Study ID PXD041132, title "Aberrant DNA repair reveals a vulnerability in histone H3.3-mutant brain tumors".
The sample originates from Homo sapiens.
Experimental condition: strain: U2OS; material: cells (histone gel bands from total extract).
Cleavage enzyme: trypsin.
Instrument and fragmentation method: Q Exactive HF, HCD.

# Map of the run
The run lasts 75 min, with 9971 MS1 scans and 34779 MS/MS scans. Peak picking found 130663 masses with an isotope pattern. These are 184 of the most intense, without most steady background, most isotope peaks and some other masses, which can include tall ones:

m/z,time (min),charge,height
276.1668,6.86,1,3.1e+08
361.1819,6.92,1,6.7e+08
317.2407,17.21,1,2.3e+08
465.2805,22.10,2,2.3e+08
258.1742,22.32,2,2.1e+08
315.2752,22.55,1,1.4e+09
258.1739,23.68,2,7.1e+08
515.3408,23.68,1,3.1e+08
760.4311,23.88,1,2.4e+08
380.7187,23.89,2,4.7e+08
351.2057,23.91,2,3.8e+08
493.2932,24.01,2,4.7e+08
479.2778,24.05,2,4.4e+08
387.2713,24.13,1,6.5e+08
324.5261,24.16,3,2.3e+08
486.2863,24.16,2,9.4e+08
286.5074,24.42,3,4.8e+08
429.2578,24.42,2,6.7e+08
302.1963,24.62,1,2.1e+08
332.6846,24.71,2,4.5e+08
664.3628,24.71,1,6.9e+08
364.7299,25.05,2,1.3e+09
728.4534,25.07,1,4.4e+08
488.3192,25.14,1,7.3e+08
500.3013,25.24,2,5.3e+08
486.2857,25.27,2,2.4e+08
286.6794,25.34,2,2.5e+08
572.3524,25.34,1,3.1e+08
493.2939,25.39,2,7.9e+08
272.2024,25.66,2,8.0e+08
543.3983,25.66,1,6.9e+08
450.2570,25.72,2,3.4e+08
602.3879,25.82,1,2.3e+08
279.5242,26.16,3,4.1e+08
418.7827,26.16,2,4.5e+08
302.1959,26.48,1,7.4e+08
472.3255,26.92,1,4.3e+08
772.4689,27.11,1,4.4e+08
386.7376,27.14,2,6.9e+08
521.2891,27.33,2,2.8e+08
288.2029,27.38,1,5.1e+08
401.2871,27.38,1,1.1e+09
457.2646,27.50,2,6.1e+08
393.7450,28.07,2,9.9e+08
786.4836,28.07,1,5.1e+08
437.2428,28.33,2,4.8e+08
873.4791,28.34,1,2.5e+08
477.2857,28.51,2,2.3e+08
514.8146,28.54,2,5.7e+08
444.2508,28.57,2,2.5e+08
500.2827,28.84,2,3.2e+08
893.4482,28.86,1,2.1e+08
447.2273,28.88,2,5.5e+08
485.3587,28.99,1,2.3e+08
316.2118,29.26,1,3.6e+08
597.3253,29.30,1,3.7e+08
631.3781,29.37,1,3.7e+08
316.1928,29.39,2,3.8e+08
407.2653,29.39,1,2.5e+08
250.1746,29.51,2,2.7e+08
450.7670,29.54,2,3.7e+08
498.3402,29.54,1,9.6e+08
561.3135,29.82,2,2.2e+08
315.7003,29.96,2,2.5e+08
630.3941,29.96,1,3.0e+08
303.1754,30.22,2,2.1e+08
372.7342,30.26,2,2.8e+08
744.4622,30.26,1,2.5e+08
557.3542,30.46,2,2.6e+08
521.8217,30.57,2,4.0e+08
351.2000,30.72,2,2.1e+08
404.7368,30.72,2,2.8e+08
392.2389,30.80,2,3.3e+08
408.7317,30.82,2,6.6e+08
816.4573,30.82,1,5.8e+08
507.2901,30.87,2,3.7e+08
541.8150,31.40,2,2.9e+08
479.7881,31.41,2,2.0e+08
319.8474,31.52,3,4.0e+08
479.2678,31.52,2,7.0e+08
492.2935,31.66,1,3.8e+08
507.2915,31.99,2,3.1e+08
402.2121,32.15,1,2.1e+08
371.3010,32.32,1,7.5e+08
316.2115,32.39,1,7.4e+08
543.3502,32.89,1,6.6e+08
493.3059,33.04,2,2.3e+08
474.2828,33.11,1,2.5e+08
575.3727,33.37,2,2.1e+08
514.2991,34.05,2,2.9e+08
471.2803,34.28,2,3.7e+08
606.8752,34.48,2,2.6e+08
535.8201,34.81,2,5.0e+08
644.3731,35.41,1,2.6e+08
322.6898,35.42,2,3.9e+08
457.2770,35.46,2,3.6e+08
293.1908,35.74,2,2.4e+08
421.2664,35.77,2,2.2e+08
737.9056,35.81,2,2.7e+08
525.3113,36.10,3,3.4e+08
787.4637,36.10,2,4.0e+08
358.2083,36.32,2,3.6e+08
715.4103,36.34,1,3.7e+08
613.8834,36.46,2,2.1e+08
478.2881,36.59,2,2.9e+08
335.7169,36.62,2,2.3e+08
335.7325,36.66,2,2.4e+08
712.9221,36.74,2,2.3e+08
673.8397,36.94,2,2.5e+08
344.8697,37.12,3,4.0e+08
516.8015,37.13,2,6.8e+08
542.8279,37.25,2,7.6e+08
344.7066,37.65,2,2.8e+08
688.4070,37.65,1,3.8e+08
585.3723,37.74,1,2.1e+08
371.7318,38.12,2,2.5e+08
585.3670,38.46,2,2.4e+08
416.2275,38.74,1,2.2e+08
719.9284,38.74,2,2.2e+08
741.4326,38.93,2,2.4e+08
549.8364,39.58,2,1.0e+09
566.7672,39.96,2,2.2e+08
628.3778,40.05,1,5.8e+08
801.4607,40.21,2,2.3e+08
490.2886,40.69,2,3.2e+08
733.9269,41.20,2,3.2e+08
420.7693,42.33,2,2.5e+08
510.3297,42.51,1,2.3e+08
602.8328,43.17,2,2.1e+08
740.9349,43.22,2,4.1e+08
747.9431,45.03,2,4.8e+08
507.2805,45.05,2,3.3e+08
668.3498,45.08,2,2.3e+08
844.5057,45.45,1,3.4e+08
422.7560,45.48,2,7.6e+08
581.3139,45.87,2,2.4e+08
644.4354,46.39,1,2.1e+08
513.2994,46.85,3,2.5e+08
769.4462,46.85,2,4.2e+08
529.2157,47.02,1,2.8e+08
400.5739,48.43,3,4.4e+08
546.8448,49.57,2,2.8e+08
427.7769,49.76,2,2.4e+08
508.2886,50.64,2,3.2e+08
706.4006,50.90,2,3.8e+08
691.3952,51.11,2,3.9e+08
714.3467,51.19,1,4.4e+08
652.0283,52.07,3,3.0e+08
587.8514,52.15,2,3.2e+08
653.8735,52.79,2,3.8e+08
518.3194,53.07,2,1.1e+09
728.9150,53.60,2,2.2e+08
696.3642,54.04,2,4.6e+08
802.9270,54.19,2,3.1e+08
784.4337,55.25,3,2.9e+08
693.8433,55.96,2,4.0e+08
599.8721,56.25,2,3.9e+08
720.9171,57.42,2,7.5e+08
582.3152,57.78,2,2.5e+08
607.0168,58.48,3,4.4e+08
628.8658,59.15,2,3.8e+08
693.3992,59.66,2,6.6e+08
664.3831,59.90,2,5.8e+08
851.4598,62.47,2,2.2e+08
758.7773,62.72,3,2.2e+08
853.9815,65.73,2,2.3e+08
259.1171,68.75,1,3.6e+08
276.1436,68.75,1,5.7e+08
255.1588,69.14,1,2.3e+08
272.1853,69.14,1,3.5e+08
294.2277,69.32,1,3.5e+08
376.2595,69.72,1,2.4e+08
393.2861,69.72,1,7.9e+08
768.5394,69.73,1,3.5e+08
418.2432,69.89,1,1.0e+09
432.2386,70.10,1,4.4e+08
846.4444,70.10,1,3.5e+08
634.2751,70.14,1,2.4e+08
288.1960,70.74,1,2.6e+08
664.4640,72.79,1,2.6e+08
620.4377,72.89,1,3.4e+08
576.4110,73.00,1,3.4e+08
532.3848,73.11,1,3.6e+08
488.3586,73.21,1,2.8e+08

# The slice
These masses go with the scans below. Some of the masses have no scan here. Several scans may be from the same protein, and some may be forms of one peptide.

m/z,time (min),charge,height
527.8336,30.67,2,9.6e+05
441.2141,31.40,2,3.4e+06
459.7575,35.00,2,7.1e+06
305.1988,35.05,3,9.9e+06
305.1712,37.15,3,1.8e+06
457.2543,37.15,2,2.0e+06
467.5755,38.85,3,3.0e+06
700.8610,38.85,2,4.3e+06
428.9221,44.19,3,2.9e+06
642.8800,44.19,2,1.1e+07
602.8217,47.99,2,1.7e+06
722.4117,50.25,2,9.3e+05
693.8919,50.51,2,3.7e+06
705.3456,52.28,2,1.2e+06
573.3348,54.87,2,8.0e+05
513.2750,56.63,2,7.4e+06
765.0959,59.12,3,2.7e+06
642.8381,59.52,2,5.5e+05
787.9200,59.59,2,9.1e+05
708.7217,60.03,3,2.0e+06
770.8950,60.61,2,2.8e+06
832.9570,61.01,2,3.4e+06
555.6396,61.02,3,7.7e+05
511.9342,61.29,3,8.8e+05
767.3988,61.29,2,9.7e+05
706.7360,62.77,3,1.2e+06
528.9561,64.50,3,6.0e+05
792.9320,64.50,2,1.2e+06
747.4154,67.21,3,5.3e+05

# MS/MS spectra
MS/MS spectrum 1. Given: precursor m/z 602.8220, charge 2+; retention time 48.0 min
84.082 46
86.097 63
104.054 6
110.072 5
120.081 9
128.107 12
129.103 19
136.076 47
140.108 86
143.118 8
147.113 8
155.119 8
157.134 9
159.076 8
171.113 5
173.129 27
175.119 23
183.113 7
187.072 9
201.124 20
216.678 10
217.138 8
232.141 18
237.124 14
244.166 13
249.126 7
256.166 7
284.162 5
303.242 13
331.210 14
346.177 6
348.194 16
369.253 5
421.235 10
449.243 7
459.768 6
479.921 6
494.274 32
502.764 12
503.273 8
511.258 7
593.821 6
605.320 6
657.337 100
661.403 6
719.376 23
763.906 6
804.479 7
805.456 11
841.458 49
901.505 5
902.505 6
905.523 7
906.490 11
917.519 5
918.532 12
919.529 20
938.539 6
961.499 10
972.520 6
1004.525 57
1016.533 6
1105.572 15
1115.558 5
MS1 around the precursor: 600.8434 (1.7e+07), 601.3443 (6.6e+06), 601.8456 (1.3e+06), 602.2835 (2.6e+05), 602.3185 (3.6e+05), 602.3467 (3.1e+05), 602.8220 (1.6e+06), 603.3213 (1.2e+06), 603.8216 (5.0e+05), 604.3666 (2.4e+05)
Proposed peptides:
* VTYK[Propionyl]YYVGR	fairly confident, 90%
Peak assignments: 175.119 -> y1, 232.141 -> y2, 331.210 -> y3, 494.274 -> y4, 657.337 -> y5, 841.458 -> y6, 421.235 -> y6^2+, 1004.525 -> y7, 502.764 -> y7^2+, 1105.572 -> y8, 201.124 -> b2, 183.113 -> b2-H2O, 346.177 -> b3-H2O, 173.129 -> a2, 593.821 -> precursor-H2O^2+, 348.194 -> int. YK[Propionyl], 449.243 -> int. TYK[Propionyl], 511.258 -> int. YK[Propionyl]Y, 136.076 -> imm Y

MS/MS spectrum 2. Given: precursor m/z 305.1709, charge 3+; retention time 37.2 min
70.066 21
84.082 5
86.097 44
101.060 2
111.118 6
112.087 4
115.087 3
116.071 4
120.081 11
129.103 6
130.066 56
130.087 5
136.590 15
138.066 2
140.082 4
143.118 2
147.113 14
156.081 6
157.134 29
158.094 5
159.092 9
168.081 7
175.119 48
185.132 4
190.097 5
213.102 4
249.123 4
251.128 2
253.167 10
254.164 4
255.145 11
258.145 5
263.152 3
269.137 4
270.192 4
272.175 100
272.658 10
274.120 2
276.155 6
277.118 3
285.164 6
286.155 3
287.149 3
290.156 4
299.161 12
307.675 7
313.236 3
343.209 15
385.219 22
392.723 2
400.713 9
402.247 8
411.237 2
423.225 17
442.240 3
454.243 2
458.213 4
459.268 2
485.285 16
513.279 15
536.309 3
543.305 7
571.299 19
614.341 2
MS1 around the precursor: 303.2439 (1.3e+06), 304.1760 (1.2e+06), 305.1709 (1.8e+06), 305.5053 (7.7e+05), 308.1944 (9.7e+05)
Proposed peptides:
* LRDWAPR	confident, 99%
Peak assignments: 175.119 -> y1, 272.175 -> y2, 136.590 -> y2^2+, 343.209 -> y3, 400.713 -> y6^2+, 270.192 -> b2, 385.219 -> b3, 571.299 -> b4, 286.155 -> b4^2+, 158.094 -> y1-NH3, 254.164 -> y2-H2O, 255.145 -> y2-NH3, 253.167 -> b2-NH3, 543.305 -> a4, 458.213 -> int. RDW, 70.066 -> imm P, 86.097 -> imm L/I, 112.087 -> imm R-NH3, 159.092 -> imm W

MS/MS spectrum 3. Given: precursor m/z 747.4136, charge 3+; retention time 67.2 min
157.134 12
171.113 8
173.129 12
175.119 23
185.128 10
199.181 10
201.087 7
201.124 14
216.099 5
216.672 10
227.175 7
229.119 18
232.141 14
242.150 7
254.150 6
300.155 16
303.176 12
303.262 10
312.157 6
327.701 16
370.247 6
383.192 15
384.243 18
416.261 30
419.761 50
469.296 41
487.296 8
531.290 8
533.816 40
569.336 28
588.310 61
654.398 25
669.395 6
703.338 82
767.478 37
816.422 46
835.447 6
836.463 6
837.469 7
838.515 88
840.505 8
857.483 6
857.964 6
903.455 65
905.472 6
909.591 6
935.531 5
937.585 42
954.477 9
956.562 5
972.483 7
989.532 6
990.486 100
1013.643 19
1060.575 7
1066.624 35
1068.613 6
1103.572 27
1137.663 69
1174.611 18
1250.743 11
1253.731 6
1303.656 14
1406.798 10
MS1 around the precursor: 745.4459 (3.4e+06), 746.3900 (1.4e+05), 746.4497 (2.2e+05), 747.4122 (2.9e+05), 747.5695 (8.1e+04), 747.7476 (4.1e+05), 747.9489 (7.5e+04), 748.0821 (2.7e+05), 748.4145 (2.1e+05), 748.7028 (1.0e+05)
Proposed peptides:
* RAIEK[Propionyl]LAVEALSSLDGDLAGR	fairly confident, 90%
Peak assignments: 175.119 -> y1, 232.141 -> y2, 303.176 -> y3, 416.261 -> y4, 531.290 -> y5, 588.310 -> y6, 703.338 -> y7, 816.422 -> y8, 903.455 -> y9, 990.486 -> y10, 1103.572 -> y11, 1174.611 -> y12, 1303.656 -> y13, 654.398 -> b5, 327.701 -> b5^2+, 767.478 -> b6, 384.243 -> b6^2+, 838.515 -> b7, 419.761 -> b7^2+, 937.585 -> b8, 469.296 -> b8^2+, 1066.624 -> b9, 533.816 -> b9^2+, 1137.663 -> b10, 569.336 -> b10^2+, 1250.743 -> b11, 669.395 -> b12^2+, 972.483 -> y10-H2O, 1406.798 -> b13-H2O, 909.591 -> a8, 157.134 -> int. AI-CO, 171.113 -> int. AV, 173.129 -> int. LS-CO, 185.128 -> int. AI, 201.087 -> int. EA, 201.124 -> int. LS, 229.119 -> int. VE, 242.150 -> int. LAG, 300.155 -> int. AVE

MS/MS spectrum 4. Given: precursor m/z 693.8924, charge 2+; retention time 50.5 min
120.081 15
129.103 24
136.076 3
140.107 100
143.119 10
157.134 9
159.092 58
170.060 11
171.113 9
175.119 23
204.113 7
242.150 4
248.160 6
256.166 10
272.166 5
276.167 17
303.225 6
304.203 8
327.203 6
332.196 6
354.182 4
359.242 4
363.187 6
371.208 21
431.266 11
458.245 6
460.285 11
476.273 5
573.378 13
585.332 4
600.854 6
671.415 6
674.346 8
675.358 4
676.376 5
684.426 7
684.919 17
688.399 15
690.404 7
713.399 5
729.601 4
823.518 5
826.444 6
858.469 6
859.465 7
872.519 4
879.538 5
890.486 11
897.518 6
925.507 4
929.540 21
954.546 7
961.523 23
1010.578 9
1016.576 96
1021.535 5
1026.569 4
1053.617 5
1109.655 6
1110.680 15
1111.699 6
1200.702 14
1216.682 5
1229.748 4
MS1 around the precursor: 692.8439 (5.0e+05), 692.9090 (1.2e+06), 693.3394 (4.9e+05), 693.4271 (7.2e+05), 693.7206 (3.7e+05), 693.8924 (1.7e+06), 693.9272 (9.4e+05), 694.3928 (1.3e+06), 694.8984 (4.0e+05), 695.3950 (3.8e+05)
Proposed peptides:
* AVAK[Propionyl]AAETIIDTK	tentative, 40%
Peak assignments: 248.160 -> y2, 363.187 -> y3, 476.273 -> y4, 690.404 -> y6, 890.486 -> y8, 961.523 -> y9, 1216.682 -> y11, 171.113 -> b2, 242.150 -> b3, 129.103 -> y1-H2O, 276.167 -> b6-NH3^2+, 143.119 -> a2

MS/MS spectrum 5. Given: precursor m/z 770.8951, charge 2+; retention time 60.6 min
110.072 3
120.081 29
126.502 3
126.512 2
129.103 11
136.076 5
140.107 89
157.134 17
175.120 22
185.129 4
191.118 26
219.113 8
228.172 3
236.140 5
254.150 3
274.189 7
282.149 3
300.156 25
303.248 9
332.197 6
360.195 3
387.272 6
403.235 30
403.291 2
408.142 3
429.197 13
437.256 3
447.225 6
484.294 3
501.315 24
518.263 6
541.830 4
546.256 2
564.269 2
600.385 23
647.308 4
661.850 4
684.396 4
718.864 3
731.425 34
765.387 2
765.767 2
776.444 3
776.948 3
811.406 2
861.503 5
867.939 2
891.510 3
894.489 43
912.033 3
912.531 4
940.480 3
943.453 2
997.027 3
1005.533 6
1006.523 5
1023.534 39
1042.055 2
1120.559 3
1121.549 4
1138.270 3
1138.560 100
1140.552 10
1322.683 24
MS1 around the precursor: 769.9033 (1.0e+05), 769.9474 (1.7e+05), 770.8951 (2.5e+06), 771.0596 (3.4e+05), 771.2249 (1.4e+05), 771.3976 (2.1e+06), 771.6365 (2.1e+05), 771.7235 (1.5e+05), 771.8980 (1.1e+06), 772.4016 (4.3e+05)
Proposed peptides:
* AFK[Propionyl]DEYMVNLVR	fairly confident, 90%
Peak assignments: 175.120 -> y1, 274.189 -> y2, 387.272 -> y3, 501.315 -> y4, 600.385 -> y5, 731.425 -> y6, 894.489 -> y7, 1023.534 -> y8, 1138.560 -> y9, 1322.683 -> y10, 661.850 -> y10^2+, 219.113 -> b2, 403.235 -> b3, 518.263 -> b4, 647.308 -> b5, 484.294 -> y4-NH3, 1120.559 -> y9-H2O, 191.118 -> a2, 300.156 -> int. K[Propionyl]D, 332.197 -> int. FK[Propionyl], 408.142 -> int. DEY, 429.197 -> int. K[Propionyl]DE, 447.225 -> int. FK[Propionyl]D, 120.081 -> imm F, 136.076 -> imm Y

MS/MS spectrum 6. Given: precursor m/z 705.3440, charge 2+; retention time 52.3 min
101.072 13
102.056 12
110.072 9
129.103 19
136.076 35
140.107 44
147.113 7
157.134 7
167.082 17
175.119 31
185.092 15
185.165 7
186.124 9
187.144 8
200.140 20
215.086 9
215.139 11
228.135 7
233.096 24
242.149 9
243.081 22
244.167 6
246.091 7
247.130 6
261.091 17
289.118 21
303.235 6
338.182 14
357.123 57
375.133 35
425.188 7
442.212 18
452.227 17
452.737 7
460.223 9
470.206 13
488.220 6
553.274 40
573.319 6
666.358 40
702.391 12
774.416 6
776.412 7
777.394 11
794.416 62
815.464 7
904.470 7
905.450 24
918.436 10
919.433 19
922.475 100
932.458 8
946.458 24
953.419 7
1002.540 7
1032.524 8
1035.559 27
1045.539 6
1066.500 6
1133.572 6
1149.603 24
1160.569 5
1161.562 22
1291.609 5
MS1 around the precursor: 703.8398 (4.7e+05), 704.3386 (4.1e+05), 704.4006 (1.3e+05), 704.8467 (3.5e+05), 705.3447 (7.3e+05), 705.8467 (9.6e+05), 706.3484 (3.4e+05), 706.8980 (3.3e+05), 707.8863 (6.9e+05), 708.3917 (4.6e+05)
Proposed peptides:
* EMNIQQLTNYR	confident, 99%
Peak assignments: 175.119 -> y1, 338.182 -> y2, 452.227 -> y3, 553.274 -> y4, 666.358 -> y5, 794.416 -> y6, 922.475 -> y7, 1035.559 -> y8, 1149.603 -> y9, 261.091 -> b2, 375.133 -> b3, 488.220 -> b4, 776.412 -> y6-H2O, 777.394 -> y6-NH3, 904.470 -> y7-H2O, 905.450 -> y7-NH3, 452.737 -> y7-H2O^2+, 243.081 -> b2-H2O, 357.123 -> b3-H2O, 470.206 -> b4-H2O, 102.056 -> a1, 233.096 -> a2, 460.223 -> a4, 187.144 -> int. LT-CO, 200.140 -> int. NI-CO, 215.139 -> int. LT, 228.135 -> int. NI, 242.149 -> int. IQ, 246.091 -> int. MN, 101.072 -> imm Q, 136.076 -> imm Y

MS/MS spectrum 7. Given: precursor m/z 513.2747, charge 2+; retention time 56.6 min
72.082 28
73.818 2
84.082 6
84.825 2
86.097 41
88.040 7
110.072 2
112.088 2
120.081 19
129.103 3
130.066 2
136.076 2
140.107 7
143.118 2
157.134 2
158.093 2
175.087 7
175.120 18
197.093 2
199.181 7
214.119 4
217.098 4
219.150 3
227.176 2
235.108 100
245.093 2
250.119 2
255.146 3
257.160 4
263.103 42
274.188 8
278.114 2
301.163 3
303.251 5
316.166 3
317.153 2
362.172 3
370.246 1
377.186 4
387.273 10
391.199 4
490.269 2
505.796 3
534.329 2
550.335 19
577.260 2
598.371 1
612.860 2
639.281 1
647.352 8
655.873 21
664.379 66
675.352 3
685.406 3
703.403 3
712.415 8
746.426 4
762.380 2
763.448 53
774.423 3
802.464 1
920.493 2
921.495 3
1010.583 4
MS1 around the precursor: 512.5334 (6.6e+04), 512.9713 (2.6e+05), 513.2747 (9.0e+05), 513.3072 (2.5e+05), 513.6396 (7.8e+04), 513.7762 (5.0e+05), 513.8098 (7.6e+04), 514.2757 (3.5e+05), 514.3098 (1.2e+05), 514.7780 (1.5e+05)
Proposed peptides:
* DFVNYLVR	confident, 99%
Peak assignments: 175.120 -> y1, 274.188 -> y2, 387.273 -> y3, 550.335 -> y4, 664.379 -> y5, 763.448 -> y6, 263.103 -> b2, 362.172 -> b3, 639.281 -> b5, 158.093 -> y1-NH3, 257.160 -> y2-NH3, 370.246 -> y3-NH3, 647.352 -> y5-NH3, 746.426 -> y6-NH3, 245.093 -> b2-H2O, 88.040 -> a1, 235.108 -> a2, 214.119 -> int. VN, 250.119 -> int. NY-CO, 278.114 -> int. NY, 377.186 -> int. VNY, 391.199 -> int. NYL, 490.269 -> int. VNYL, 72.082 -> imm V, 86.097 -> imm L/I, 112.088 -> imm R-NH3, 120.081 -> imm F, 136.076 -> imm Y

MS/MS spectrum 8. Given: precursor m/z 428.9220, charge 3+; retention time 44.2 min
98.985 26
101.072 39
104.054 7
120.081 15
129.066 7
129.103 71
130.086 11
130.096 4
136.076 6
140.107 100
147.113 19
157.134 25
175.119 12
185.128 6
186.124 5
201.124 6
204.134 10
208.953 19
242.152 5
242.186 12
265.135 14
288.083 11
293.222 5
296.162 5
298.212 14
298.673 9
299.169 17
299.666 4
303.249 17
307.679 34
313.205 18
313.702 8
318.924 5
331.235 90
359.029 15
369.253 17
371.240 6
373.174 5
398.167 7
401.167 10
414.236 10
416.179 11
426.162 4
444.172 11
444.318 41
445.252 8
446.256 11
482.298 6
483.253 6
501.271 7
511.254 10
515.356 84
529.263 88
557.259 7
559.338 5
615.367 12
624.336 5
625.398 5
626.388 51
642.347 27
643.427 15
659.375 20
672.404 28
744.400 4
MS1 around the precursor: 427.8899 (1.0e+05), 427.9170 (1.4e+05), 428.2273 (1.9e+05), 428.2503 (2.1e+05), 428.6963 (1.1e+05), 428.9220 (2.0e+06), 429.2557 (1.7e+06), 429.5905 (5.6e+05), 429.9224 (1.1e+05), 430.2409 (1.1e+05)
Proposed peptides:
* LKGDDLQAIK[Propionyl]K	fairly confident, 90%
Peak assignments: 147.113 -> y1, 331.235 -> y2, 444.318 -> y3, 515.356 -> y4, 242.186 -> b2, 414.236 -> b4, 529.263 -> b5, 265.135 -> b5^2+, 642.347 -> b6, 129.103 -> y1-H2O, 130.086 -> y1-NH3, 626.388 -> y5-NH3, 511.254 -> b5-H2O, 624.336 -> b6-H2O, 501.271 -> a5, 288.083 -> int. GDD, 369.253 -> int. AIK[Propionyl], 401.167 -> int. GDDL, 416.179 -> int. KGDD, 101.072 -> imm Q

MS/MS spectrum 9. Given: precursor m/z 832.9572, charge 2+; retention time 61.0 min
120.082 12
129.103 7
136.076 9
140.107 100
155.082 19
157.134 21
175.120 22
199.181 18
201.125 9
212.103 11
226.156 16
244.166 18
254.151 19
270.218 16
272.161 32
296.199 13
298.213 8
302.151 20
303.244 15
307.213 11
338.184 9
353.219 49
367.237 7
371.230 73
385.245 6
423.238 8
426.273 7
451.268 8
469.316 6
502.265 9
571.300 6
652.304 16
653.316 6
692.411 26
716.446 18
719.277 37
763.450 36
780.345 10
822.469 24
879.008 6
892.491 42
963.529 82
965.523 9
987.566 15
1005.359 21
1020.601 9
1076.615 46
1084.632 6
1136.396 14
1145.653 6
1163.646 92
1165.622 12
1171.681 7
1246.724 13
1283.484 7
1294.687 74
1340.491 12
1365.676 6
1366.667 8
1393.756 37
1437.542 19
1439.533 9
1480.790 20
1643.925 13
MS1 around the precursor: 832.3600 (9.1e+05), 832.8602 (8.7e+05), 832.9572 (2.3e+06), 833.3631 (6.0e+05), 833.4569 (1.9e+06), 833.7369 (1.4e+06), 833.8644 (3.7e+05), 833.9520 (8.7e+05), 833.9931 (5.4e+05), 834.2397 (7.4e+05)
Proposed peptides:
* K[Propionyl]SVMSLAEAGK[Propionyl]LYR	fairly confident, 85%
* [Propionyl]-KSVMSLAEAGK[Propionyl]LYR	doubtful, 5%
Peak assignments (first sequence): 175.120 -> y1, 338.184 -> y2, 451.268 -> y3, 692.411 -> y5, 763.450 -> y6, 892.491 -> y7, 963.529 -> y8, 1076.615 -> y9, 1163.646 -> y10, 1294.687 -> y11, 1393.756 -> y12, 1480.790 -> y13, 272.161 -> b2, 371.230 -> b3, 254.151 -> b2-H2O, 353.219 -> b3-H2O, 157.134 -> a1, 244.166 -> a2, 201.125 -> int. SL, 270.218 -> int. K[Propionyl]L-CO, 298.213 -> int. K[Propionyl]L, 426.273 -> int. AGK[Propionyl]L, 136.076 -> imm Y

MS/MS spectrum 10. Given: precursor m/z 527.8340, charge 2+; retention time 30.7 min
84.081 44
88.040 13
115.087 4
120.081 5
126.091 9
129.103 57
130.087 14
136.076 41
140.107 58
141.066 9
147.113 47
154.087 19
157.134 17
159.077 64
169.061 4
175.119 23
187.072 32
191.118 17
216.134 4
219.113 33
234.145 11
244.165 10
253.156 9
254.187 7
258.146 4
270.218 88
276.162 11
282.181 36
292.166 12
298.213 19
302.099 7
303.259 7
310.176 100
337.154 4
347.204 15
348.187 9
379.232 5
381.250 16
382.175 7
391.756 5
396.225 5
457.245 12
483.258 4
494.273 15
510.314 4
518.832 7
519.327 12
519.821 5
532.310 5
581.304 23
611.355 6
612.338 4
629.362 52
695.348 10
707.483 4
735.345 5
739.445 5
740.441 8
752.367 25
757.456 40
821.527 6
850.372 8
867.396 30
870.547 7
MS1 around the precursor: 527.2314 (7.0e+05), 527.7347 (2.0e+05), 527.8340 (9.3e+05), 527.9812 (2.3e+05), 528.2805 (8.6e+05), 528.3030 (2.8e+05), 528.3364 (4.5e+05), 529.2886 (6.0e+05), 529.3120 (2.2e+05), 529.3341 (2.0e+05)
Proposed peptides: unassigned

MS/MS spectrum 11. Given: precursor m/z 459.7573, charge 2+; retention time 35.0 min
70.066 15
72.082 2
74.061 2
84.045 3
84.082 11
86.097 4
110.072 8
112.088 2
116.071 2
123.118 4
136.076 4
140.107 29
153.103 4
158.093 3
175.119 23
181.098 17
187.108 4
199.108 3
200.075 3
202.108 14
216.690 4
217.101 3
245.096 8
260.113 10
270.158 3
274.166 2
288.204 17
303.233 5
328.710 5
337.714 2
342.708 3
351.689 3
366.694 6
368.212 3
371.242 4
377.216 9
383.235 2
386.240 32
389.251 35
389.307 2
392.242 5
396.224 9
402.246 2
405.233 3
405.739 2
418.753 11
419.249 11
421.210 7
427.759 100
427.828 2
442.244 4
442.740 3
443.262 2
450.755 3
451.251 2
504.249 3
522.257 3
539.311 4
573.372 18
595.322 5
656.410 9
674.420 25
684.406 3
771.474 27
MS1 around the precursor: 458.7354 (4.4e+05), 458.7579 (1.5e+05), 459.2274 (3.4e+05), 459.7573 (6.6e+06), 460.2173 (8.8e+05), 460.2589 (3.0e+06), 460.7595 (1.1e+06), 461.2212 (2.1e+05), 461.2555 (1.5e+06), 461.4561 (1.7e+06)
Proposed peptides:
* M[Oxidation]PTK[Propionyl]TLR	fairly confident, 90%
Peak assignments: 175.119 -> y1, 288.204 -> y2, 389.251 -> y3, 573.372 -> y4, 674.420 -> y5, 337.714 -> y5^2+, 771.474 -> y6, 386.240 -> y6^2+, 245.096 -> b2, 158.093 -> y1-NH3, 371.242 -> y3-H2O, 656.410 -> y5-H2O, 328.710 -> y5-H2O^2+, 181.098 -> b2-CH4SO, 217.101 -> a2, 427.759 -> precursor-CH4SO^2+, 450.755 -> precursor-H2O^2+, 199.108 -> int. PT, 70.066 -> imm P, 74.061 -> imm T, 86.097 -> imm L/I, 112.088 -> imm R-NH3

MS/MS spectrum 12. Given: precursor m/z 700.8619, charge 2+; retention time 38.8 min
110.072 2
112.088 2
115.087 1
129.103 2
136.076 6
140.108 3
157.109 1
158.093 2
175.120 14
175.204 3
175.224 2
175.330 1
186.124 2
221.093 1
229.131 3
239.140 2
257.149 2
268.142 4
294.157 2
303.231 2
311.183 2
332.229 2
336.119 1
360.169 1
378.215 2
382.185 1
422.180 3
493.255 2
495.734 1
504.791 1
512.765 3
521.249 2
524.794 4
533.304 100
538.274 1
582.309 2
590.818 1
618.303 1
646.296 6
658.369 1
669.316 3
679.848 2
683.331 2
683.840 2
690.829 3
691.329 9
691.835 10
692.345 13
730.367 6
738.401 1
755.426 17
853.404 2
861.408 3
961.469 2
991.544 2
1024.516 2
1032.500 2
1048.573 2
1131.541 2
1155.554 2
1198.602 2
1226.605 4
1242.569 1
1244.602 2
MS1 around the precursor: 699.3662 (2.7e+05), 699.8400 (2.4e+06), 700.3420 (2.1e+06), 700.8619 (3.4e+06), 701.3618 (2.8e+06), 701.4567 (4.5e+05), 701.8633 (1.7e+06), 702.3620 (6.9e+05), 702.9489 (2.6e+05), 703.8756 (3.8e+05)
Proposed peptides:
* YGDGPRPPK[Propionyl]MAR	fairly confident, 90%
Peak assignments: 175.120 -> y1, 658.369 -> y5, 755.426 -> y6, 378.215 -> y6^2+, 504.791 -> y8^2+, 533.304 -> y9^2+, 590.818 -> y10^2+, 221.093 -> b2, 336.119 -> b3, 646.296 -> b6, 1024.516 -> b9, 512.765 -> b9^2+, 1155.554 -> b10, 1226.605 -> b11, 157.109 -> y1-H2O, 158.093 -> y1-NH3, 229.131 -> y2-NH3, 360.169 -> y3-NH3, 738.401 -> y6-NH3, 991.544 -> y8-NH3, 1048.573 -> y9-NH3, 524.794 -> y9-NH3^2+, 582.309 -> y10-NH3^2+, 618.303 -> a6, 1198.602 -> a11, 692.345 -> precursor-NH3^2+, 311.183 -> int. GPR, 112.088 -> imm R-NH3, 136.076 -> imm Y

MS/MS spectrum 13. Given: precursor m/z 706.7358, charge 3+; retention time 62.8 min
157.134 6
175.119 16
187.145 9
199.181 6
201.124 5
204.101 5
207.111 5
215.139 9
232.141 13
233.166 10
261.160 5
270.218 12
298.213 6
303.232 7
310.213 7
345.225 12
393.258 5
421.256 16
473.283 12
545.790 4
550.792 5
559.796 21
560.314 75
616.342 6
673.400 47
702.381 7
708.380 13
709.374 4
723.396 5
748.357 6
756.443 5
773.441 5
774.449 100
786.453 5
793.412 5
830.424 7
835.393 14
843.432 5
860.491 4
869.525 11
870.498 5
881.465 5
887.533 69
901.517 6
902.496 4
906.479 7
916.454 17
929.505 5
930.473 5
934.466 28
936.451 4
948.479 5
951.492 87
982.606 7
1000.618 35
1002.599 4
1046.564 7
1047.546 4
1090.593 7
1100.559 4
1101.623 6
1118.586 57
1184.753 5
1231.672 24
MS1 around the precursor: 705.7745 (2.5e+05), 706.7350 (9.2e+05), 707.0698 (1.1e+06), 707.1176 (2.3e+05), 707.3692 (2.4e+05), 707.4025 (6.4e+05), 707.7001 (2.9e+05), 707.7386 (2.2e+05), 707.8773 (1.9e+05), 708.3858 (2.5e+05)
Proposed peptides:
* GLIHPDDSVK[Propionyl]ILTLSQIGR	fairly confident, 90%
Peak assignments: 175.119 -> y1, 232.141 -> y2, 345.225 -> y3, 473.283 -> y4, 560.314 -> y5, 673.400 -> y6, 774.449 -> y7, 887.533 -> y8, 1000.618 -> y9, 421.256 -> b4, 748.357 -> b7, 835.393 -> b8, 934.466 -> b9, 1118.586 -> b10, 559.796 -> b10^2+, 1231.672 -> b11, 616.342 -> b11^2+, 756.443 -> y7-H2O, 869.525 -> y8-H2O, 870.498 -> y8-NH3, 982.606 -> y9-H2O, 916.454 -> b9-H2O, 550.792 -> b10-H2O^2+, 1090.593 -> a10, 187.145 -> int. LT-CO, 201.124 -> int. LS, 215.139 -> int. LT, 270.218 -> int. K[Propionyl]I-CO, 298.213 -> int. K[Propionyl]I

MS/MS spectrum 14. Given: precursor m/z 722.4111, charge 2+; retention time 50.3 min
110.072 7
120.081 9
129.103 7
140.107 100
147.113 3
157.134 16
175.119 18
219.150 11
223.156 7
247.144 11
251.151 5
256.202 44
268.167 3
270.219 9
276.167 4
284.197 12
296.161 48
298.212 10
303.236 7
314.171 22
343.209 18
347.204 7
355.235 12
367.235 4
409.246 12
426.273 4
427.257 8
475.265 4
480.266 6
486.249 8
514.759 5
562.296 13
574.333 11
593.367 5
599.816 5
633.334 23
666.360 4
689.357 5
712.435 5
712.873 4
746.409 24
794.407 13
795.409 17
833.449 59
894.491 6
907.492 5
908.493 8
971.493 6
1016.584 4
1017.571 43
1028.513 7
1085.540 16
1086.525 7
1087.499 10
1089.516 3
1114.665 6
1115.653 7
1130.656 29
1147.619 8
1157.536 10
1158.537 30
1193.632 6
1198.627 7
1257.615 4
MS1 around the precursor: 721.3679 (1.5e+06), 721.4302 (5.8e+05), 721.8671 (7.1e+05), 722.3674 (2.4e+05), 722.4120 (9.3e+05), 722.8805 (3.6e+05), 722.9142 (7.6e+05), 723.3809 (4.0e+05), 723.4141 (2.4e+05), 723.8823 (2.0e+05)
Proposed peptides:
* EK[Propionyl]IK[Propionyl]SLASQATR	fairly confident, 90%
Peak assignments: 175.119 -> y1, 276.167 -> y2, 347.204 -> y3, 475.265 -> y4, 562.296 -> y5, 633.334 -> y6, 833.449 -> y8, 1017.571 -> y9, 1130.656 -> y10, 314.171 -> b2, 427.257 -> b3, 296.161 -> b2-H2O, 409.246 -> b3-H2O, 593.367 -> b4-H2O

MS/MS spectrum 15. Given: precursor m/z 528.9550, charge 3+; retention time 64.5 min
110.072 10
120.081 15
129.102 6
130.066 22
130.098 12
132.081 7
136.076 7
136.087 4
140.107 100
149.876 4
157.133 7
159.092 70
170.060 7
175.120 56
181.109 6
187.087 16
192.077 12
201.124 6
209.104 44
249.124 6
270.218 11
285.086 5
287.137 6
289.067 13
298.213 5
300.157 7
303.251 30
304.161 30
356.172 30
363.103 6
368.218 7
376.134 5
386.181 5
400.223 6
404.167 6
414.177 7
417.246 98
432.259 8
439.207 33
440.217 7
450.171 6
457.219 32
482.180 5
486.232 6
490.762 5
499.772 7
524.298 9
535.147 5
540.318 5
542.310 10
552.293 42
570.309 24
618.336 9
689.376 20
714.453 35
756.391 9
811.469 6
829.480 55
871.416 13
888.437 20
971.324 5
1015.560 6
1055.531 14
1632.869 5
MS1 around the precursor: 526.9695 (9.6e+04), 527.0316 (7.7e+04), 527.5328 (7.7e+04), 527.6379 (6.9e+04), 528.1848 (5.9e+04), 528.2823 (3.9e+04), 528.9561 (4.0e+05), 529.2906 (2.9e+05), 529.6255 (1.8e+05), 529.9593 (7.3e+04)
Proposed peptides:
* AHFTIWDK[Propionyl]LLER	fairly confident, 90%
Peak assignments: 175.120 -> y1, 304.161 -> y2, 417.246 -> y3, 714.453 -> y5, 829.480 -> y6, 1015.560 -> y7, 209.104 -> b2, 356.172 -> b3, 457.219 -> b4, 570.309 -> b5, 756.391 -> b6, 871.416 -> b7, 1055.531 -> b8, 287.137 -> y2-NH3, 400.223 -> y3-NH3, 811.469 -> y6-H2O, 499.772 -> y7-NH3^2+, 439.207 -> b4-H2O, 552.293 -> b5-H2O, 181.109 -> a2, 542.310 -> a5, 249.124 -> int. FT, 270.218 -> int. K[Propionyl]L-CO, 298.213 -> int. K[Propionyl]L, 300.157 -> int. DK[Propionyl], 386.181 -> int. HFT, 486.232 -> int. WDK[Propionyl], 110.072 -> imm H, 120.081 -> imm F, 159.092 -> imm W

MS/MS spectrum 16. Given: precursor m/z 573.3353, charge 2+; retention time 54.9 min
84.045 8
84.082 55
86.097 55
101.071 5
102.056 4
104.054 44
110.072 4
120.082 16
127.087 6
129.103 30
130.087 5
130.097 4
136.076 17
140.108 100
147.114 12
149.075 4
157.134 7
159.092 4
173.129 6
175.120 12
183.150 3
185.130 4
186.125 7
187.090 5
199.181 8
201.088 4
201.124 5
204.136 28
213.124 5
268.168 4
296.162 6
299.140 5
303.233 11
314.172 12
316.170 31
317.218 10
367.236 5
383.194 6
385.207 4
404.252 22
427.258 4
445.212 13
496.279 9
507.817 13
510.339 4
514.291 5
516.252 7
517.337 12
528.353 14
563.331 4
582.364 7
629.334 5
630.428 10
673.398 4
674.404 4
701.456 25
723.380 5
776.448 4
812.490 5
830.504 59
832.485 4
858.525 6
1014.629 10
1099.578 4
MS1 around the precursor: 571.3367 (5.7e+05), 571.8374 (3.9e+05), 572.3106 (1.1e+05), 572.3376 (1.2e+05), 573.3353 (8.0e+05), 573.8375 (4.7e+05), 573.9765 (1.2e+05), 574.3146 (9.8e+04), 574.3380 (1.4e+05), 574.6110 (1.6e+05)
Proposed peptides:
* MK[Propionyl]EALLSIGK	fairly confident, 90%
Peak assignments: 147.114 -> y1, 204.136 -> y2, 317.218 -> y3, 404.252 -> y4, 517.337 -> y5, 630.428 -> y6, 701.456 -> y7, 830.504 -> y8, 1014.629 -> y9, 507.817 -> y9^2+, 316.170 -> b2, 445.212 -> b3, 516.252 -> b4, 629.334 -> b5, 129.103 -> y1-H2O, 130.087 -> y1-NH3, 186.125 -> y2-H2O, 812.490 -> y8-H2O, 299.140 -> b2-NH3, 157.134 -> int. AL-CO, 173.129 -> int. LS-CO, 185.130 -> int. AL, 201.088 -> int. EA, 201.124 -> int. LS, 296.162 -> int. K[Propionyl]E-H2O, 314.172 -> int. K[Propionyl]E, 427.258 -> int. EALL, 84.045 -> imm E-H2O, 84.082 -> imm K-NH3, 86.097 -> imm L/I, 102.056 -> imm E, 104.054 -> imm M

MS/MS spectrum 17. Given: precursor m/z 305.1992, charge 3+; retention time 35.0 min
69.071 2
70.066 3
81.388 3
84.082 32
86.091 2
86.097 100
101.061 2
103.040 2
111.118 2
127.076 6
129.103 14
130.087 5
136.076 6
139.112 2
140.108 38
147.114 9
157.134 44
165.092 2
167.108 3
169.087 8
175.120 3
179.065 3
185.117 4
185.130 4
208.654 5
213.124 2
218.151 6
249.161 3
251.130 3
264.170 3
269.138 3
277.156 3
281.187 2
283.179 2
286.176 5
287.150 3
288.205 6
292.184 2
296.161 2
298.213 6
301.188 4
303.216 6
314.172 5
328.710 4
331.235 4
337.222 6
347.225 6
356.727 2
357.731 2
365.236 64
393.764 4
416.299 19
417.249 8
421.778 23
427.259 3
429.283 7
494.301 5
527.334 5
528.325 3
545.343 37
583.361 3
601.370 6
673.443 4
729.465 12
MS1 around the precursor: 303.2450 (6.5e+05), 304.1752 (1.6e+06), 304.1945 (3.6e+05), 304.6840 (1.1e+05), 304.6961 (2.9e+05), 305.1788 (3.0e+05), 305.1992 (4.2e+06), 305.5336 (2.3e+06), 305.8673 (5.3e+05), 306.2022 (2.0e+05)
Proposed peptides:
* AIELRLAK	fairly confident, 95%
Peak assignments: 147.114 -> y1, 218.151 -> y2, 331.235 -> y3, 729.465 -> y6, 365.236 -> y6^2+, 421.778 -> y7^2+, 185.130 -> b2, 314.172 -> b3, 427.259 -> b4, 583.361 -> b5, 292.184 -> b5^2+, 129.103 -> y1-H2O, 130.087 -> y1-NH3, 356.727 -> y6-NH3^2+, 296.161 -> b3-H2O, 283.179 -> b5-H2O^2+, 157.134 -> a2, 286.176 -> a3, 84.082 -> imm K-NH3, 86.097 -> imm L/I

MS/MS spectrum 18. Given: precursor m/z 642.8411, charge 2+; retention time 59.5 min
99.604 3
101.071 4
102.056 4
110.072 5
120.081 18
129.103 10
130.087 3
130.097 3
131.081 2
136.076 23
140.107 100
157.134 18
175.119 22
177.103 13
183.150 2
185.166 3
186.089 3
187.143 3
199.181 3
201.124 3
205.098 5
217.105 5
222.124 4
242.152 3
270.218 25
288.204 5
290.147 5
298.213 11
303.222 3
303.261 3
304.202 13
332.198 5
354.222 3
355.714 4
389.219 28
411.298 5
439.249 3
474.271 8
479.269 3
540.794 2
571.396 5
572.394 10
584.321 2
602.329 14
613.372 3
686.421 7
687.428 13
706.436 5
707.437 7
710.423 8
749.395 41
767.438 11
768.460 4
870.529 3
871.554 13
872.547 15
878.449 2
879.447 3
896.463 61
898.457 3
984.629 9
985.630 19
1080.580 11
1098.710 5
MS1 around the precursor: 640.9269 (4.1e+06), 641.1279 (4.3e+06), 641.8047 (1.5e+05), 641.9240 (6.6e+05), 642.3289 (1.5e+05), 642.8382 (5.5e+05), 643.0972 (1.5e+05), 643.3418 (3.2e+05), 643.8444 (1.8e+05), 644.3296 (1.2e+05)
Proposed peptides:
* GFK[Propionyl]FFQK[Propionyl]DR	fairly confident, 90%
Peak assignments: 175.119 -> y1, 290.147 -> y2, 474.271 -> y3, 602.329 -> y4, 749.395 -> y5, 896.463 -> y6, 1080.580 -> y7, 540.794 -> y7^2+, 205.098 -> b2, 389.219 -> b3, 584.321 -> y4-H2O, 878.449 -> y6-H2O, 177.103 -> a2, 479.269 -> int. FK[Propionyl]F, 101.071 -> imm Q, 120.081 -> imm F

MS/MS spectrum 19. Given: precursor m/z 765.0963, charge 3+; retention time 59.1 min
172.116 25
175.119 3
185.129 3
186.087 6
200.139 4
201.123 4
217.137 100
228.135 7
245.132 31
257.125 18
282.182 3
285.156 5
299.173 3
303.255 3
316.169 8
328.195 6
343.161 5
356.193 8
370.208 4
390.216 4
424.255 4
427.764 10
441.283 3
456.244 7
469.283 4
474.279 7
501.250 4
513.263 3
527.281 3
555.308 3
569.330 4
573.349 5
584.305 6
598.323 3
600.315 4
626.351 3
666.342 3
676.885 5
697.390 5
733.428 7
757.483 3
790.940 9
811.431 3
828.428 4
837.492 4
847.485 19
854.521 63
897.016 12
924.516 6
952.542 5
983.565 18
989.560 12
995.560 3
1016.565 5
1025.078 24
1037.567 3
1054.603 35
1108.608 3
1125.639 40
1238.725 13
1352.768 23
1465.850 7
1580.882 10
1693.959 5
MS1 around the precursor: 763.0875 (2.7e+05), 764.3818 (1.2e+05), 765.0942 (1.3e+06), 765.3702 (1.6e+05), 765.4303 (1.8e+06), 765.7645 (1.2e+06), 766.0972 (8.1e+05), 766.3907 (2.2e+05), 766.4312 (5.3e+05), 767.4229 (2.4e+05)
Proposed peptides:
* MIAGQVLDINLAAEPK[Propionyl]VNRGK	fairly confident, 90%
Peak assignments: 474.279 -> y4, 573.349 -> y5, 854.521 -> y7, 427.764 -> y7^2+, 983.565 -> y8, 1054.603 -> y9, 1125.639 -> y10, 1238.725 -> y11, 1352.768 -> y12, 676.885 -> y12^2+, 1465.850 -> y13, 733.428 -> y13^2+, 1580.882 -> y14, 790.940 -> y14^2+, 1693.959 -> y15, 847.485 -> y15^2+, 897.016 -> y16^2+, 989.560 -> y18^2+, 1025.078 -> y19^2+, 245.132 -> b2, 316.169 -> b3, 501.250 -> b5, 600.315 -> b6, 828.428 -> b8, 837.492 -> y7-NH3, 1037.567 -> y9-NH3, 1108.608 -> y10-NH3, 952.542 -> y17-NH3^2+, 1016.565 -> y19-NH3^2+, 217.137 -> a2, 185.129 -> int. IA, 186.087 -> int. GQ, 200.139 -> int. QV-CO, 228.135 -> int. QV, 257.125 -> int. AGQ, 282.182 -> int. PK[Propionyl], 285.156 -> int. GQV, 299.173 -> int. NLA, 343.161 -> int. DIN, 356.193 -> int. AGQV, 370.208 -> int. IAGQ, 456.244 -> int. QVLD

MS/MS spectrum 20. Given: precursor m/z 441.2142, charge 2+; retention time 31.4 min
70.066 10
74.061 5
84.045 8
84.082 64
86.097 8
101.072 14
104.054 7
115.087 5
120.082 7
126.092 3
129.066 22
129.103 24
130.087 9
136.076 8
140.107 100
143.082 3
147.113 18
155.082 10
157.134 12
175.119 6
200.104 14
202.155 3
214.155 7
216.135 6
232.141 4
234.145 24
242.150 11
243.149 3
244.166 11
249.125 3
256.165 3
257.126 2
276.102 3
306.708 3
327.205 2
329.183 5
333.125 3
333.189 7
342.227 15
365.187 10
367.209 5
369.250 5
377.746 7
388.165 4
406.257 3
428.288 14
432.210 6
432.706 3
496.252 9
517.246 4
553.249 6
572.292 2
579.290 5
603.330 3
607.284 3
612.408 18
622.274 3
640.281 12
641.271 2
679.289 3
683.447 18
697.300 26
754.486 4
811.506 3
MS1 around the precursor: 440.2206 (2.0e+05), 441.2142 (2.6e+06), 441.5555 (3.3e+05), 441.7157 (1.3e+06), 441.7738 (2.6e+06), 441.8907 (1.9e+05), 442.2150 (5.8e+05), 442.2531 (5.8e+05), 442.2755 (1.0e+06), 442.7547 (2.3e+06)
Proposed peptides:
* K[Propionyl]GSGMMSK	leaning, 80%
* [Propionyl]-KGSGMMSK	doubtful, 10%
Peak assignments (first sequence): 147.113 -> y1, 234.145 -> y2, 365.187 -> y3, 553.249 -> y5, 640.281 -> y6, 697.300 -> y7, 242.150 -> b2, 329.183 -> b3, 517.246 -> b5, 129.103 -> y1-H2O, 130.087 -> y1-NH3, 216.135 -> y2-H2O, 622.274 -> y6-H2O, 679.289 -> y7-H2O, 157.134 -> a1, 214.155 -> a2, 432.210 -> precursor-H2O^2+, 432.706 -> precursor-NH3^2+, 276.102 -> int. SGM, 333.125 -> int. GSGM, 84.082 -> imm K-NH3, 104.054 -> imm M

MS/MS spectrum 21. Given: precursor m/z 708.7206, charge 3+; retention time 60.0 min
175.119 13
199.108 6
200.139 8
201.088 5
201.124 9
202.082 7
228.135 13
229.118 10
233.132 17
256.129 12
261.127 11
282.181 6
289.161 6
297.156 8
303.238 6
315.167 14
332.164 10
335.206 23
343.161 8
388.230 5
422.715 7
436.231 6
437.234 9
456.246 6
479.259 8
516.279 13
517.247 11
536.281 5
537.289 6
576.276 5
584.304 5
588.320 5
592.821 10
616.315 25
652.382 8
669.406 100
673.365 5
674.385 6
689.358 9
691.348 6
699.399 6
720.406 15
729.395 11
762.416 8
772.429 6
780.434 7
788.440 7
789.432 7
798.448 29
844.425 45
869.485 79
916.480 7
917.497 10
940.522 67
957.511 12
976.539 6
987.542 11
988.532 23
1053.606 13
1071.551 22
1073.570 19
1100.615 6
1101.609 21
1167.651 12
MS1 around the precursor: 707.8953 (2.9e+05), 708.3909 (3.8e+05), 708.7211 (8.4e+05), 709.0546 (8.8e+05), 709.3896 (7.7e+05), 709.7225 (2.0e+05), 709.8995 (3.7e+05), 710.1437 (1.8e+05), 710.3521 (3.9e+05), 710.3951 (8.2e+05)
Proposed peptides:
* M[Oxidation]IAGQVLDINLAAEPK[Propionyl]VNR	fairly confident, 90%
Peak assignments: 175.119 -> y1, 289.161 -> y2, 388.230 -> y3, 669.406 -> y5, 335.206 -> y5^2+, 798.448 -> y6, 869.485 -> y7, 940.522 -> y8, 1053.606 -> y9, 1167.651 -> y10, 261.127 -> b2, 332.164 -> b3, 517.247 -> b5, 616.315 -> b6, 729.395 -> b7, 844.425 -> b8, 957.511 -> b9, 1071.551 -> b10, 652.382 -> y5-NH3, 780.434 -> y6-H2O, 233.132 -> a2, 588.320 -> a6, 200.139 -> int. QV-CO, 201.088 -> int. AE, 201.124 -> int. LD-CO, 228.135 -> int. QV, 229.118 -> int. LD, 282.181 -> int. PK[Propionyl], 343.161 -> int. DIN, 456.246 -> int. QVLD

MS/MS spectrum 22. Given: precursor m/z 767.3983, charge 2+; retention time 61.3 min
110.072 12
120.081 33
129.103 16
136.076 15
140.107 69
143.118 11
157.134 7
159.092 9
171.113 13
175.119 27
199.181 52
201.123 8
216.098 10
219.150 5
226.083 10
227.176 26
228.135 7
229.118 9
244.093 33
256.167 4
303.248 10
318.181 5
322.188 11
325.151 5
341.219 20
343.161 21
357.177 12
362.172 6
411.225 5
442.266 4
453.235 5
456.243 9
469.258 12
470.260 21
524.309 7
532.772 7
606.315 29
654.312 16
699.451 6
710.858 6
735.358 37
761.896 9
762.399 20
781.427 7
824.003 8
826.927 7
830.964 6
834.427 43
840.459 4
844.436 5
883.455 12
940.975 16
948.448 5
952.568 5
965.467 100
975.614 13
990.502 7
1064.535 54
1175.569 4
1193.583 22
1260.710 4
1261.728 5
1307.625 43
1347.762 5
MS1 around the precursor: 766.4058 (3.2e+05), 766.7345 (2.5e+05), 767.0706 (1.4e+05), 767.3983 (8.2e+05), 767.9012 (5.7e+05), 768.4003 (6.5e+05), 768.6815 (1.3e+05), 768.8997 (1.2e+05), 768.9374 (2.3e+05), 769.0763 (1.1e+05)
Proposed peptides:
* LLNEVMVEHFFR	confident, 99%
Peak assignments: 175.119 -> y1, 322.188 -> y2, 469.258 -> y3, 606.315 -> y4, 735.358 -> y5, 834.427 -> y6, 965.467 -> y7, 1064.535 -> y8, 532.772 -> y8^2+, 1193.583 -> y9, 1307.625 -> y10, 654.312 -> y10^2+, 710.858 -> y11^2+, 227.176 -> b2, 341.219 -> b3, 470.260 -> b4, 948.448 -> y7-NH3, 1175.569 -> y9-H2O, 453.235 -> b4-NH3, 781.427 -> b7-H2O, 199.181 -> a2, 442.266 -> a4, 201.123 -> int. EV-CO, 216.098 -> int. NE-CO, 226.083 -> int. NE-H2O, 228.135 -> int. LN, 229.118 -> int. EV, 244.093 -> int. NE, 325.151 -> int. NEV-H2O, 343.161 -> int. NEV, 357.177 -> int. LNE, 456.243 -> int. LNEV, 110.072 -> imm H, 120.081 -> imm F

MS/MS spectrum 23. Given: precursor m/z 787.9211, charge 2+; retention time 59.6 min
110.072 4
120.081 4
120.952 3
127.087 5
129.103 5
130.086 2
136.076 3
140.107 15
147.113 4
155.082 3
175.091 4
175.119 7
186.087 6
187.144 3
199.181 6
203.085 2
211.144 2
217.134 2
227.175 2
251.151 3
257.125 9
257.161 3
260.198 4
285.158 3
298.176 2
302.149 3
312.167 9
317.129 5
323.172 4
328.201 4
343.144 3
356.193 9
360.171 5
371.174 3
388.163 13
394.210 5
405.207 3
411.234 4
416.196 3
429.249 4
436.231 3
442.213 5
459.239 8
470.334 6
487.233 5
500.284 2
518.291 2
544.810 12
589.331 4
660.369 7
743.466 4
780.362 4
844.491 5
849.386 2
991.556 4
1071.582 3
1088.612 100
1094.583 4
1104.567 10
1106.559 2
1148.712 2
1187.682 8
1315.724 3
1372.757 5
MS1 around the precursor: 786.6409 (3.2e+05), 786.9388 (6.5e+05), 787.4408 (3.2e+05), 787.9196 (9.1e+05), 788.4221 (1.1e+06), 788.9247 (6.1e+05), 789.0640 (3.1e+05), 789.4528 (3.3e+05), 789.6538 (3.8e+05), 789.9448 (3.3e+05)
Proposed peptides:
* AMGGAVPFK[Propionyl]AALTER	fairly confident, 90%
Peak assignments: 175.119 -> y1, 405.207 -> y3, 518.291 -> y4, 589.331 -> y5, 660.369 -> y6, 844.491 -> y7, 991.556 -> y8, 1088.612 -> y9, 544.810 -> y9^2+, 1187.682 -> y10, 1315.724 -> y12, 1372.757 -> y13, 203.085 -> b2, 317.129 -> b4, 388.163 -> b5, 487.233 -> b6, 500.284 -> y4-H2O, 1071.582 -> y9-NH3, 175.091 -> a2, 360.171 -> a5, 459.239 -> a6, 186.087 -> int. GGA, 285.158 -> int. GGAV, 429.249 -> int. PFK[Propionyl], 120.081 -> imm F

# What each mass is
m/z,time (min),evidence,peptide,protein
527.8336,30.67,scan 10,not assigned,-
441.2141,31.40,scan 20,K[Propionyl]GSGMMSK (site uncertain),CALB2
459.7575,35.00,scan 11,M[Oxidation]PTK[Propionyl]TLR,RPS20
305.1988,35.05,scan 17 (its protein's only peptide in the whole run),AIELRLAK,DENND5A (rests on one peptide)
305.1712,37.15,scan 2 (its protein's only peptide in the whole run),LRDWAPR,GAMT (rests on one peptide)
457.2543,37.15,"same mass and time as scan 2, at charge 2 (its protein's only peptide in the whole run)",LRDWAPR,GAMT (rests on one peptide)
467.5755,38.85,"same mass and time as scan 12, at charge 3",YGDGPRPPK[Propionyl]MAR,DHX9
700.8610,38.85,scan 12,YGDGPRPPK[Propionyl]MAR,DHX9
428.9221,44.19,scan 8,LKGDDLQAIK[Propionyl]K,HNRNPC
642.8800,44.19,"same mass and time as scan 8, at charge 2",LKGDDLQAIK[Propionyl]K,HNRNPC
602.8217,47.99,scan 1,VTYK[Propionyl]YYVGR,PCID2
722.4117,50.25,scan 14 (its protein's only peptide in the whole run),EK[Propionyl]IK[Propionyl]SLASQATR,ARFGAP3 (rests on one peptide)
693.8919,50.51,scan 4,AVAK[Propionyl]AAETIIDTK (only a guess),"POLR1E, if the peptide is right"
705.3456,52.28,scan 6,EMNIQQLTNYR,CALB2
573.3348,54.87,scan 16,MK[Propionyl]EALLSIGK,FAM136A
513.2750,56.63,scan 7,DFVNYLVR,DHX9
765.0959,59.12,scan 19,MIAGQVLDINLAAEPK[Propionyl]VNRGK,HNRNPC
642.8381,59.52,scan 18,GFK[Propionyl]FFQK[Propionyl]DR,PTBP1
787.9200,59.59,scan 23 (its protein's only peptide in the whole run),AMGGAVPFK[Propionyl]AALTER,PSPH (rests on one peptide)
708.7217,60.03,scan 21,M[Oxidation]IAGQVLDINLAAEPK[Propionyl]VNR,HNRNPC
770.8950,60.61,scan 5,AFK[Propionyl]DEYMVNLVR,MRPL39
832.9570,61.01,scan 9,K[Propionyl]SVMSLAEAGK[Propionyl]LYR (site uncertain),CALB2
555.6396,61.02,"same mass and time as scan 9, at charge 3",K[Propionyl]SVMSLAEAGK[Propionyl]LYR (site uncertain),CALB2
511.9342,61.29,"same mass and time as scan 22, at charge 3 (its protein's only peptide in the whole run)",LLNEVMVEHFFR,RMND5A (rests on one peptide)
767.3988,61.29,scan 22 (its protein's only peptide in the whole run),LLNEVMVEHFFR,RMND5A (rests on one peptide)
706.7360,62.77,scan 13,GLIHPDDSVK[Propionyl]ILTLSQIGR,PSMD5
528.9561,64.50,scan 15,AHFTIWDK[Propionyl]LLER,MRPL39
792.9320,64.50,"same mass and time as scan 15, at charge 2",AHFTIWDK[Propionyl]LLER,MRPL39
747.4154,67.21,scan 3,RAIEK[Propionyl]LAVEALSSLDGDLAGR,CKB

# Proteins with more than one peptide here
- Scans 5 and 15: 2 peptides of Large ribosomal subunit protein mL39 (MRPL39, Q9NYK5). These scans cover residues 157-168 and 308-319 of its 338 residues.
- Scans 6, 9 and 20: 3 peptides of Calretinin (CALB2, P22676). These scans cover residues 53-60 and 234-258 of its 271 residues.
- Scans 7 and 12: 2 peptides of ATP-dependent RNA helicase A (DHX9, Q08211). These scans cover residues 64-71 and 1155-1166 of its 1270 residues.
- Scans 8, 19 and 21: 3 peptides of Heterogeneous nuclear ribonucleoproteins C1/C2 (HNRNPC, P07910). These scans cover residues 74-94 and 188-198 of its 306 residues.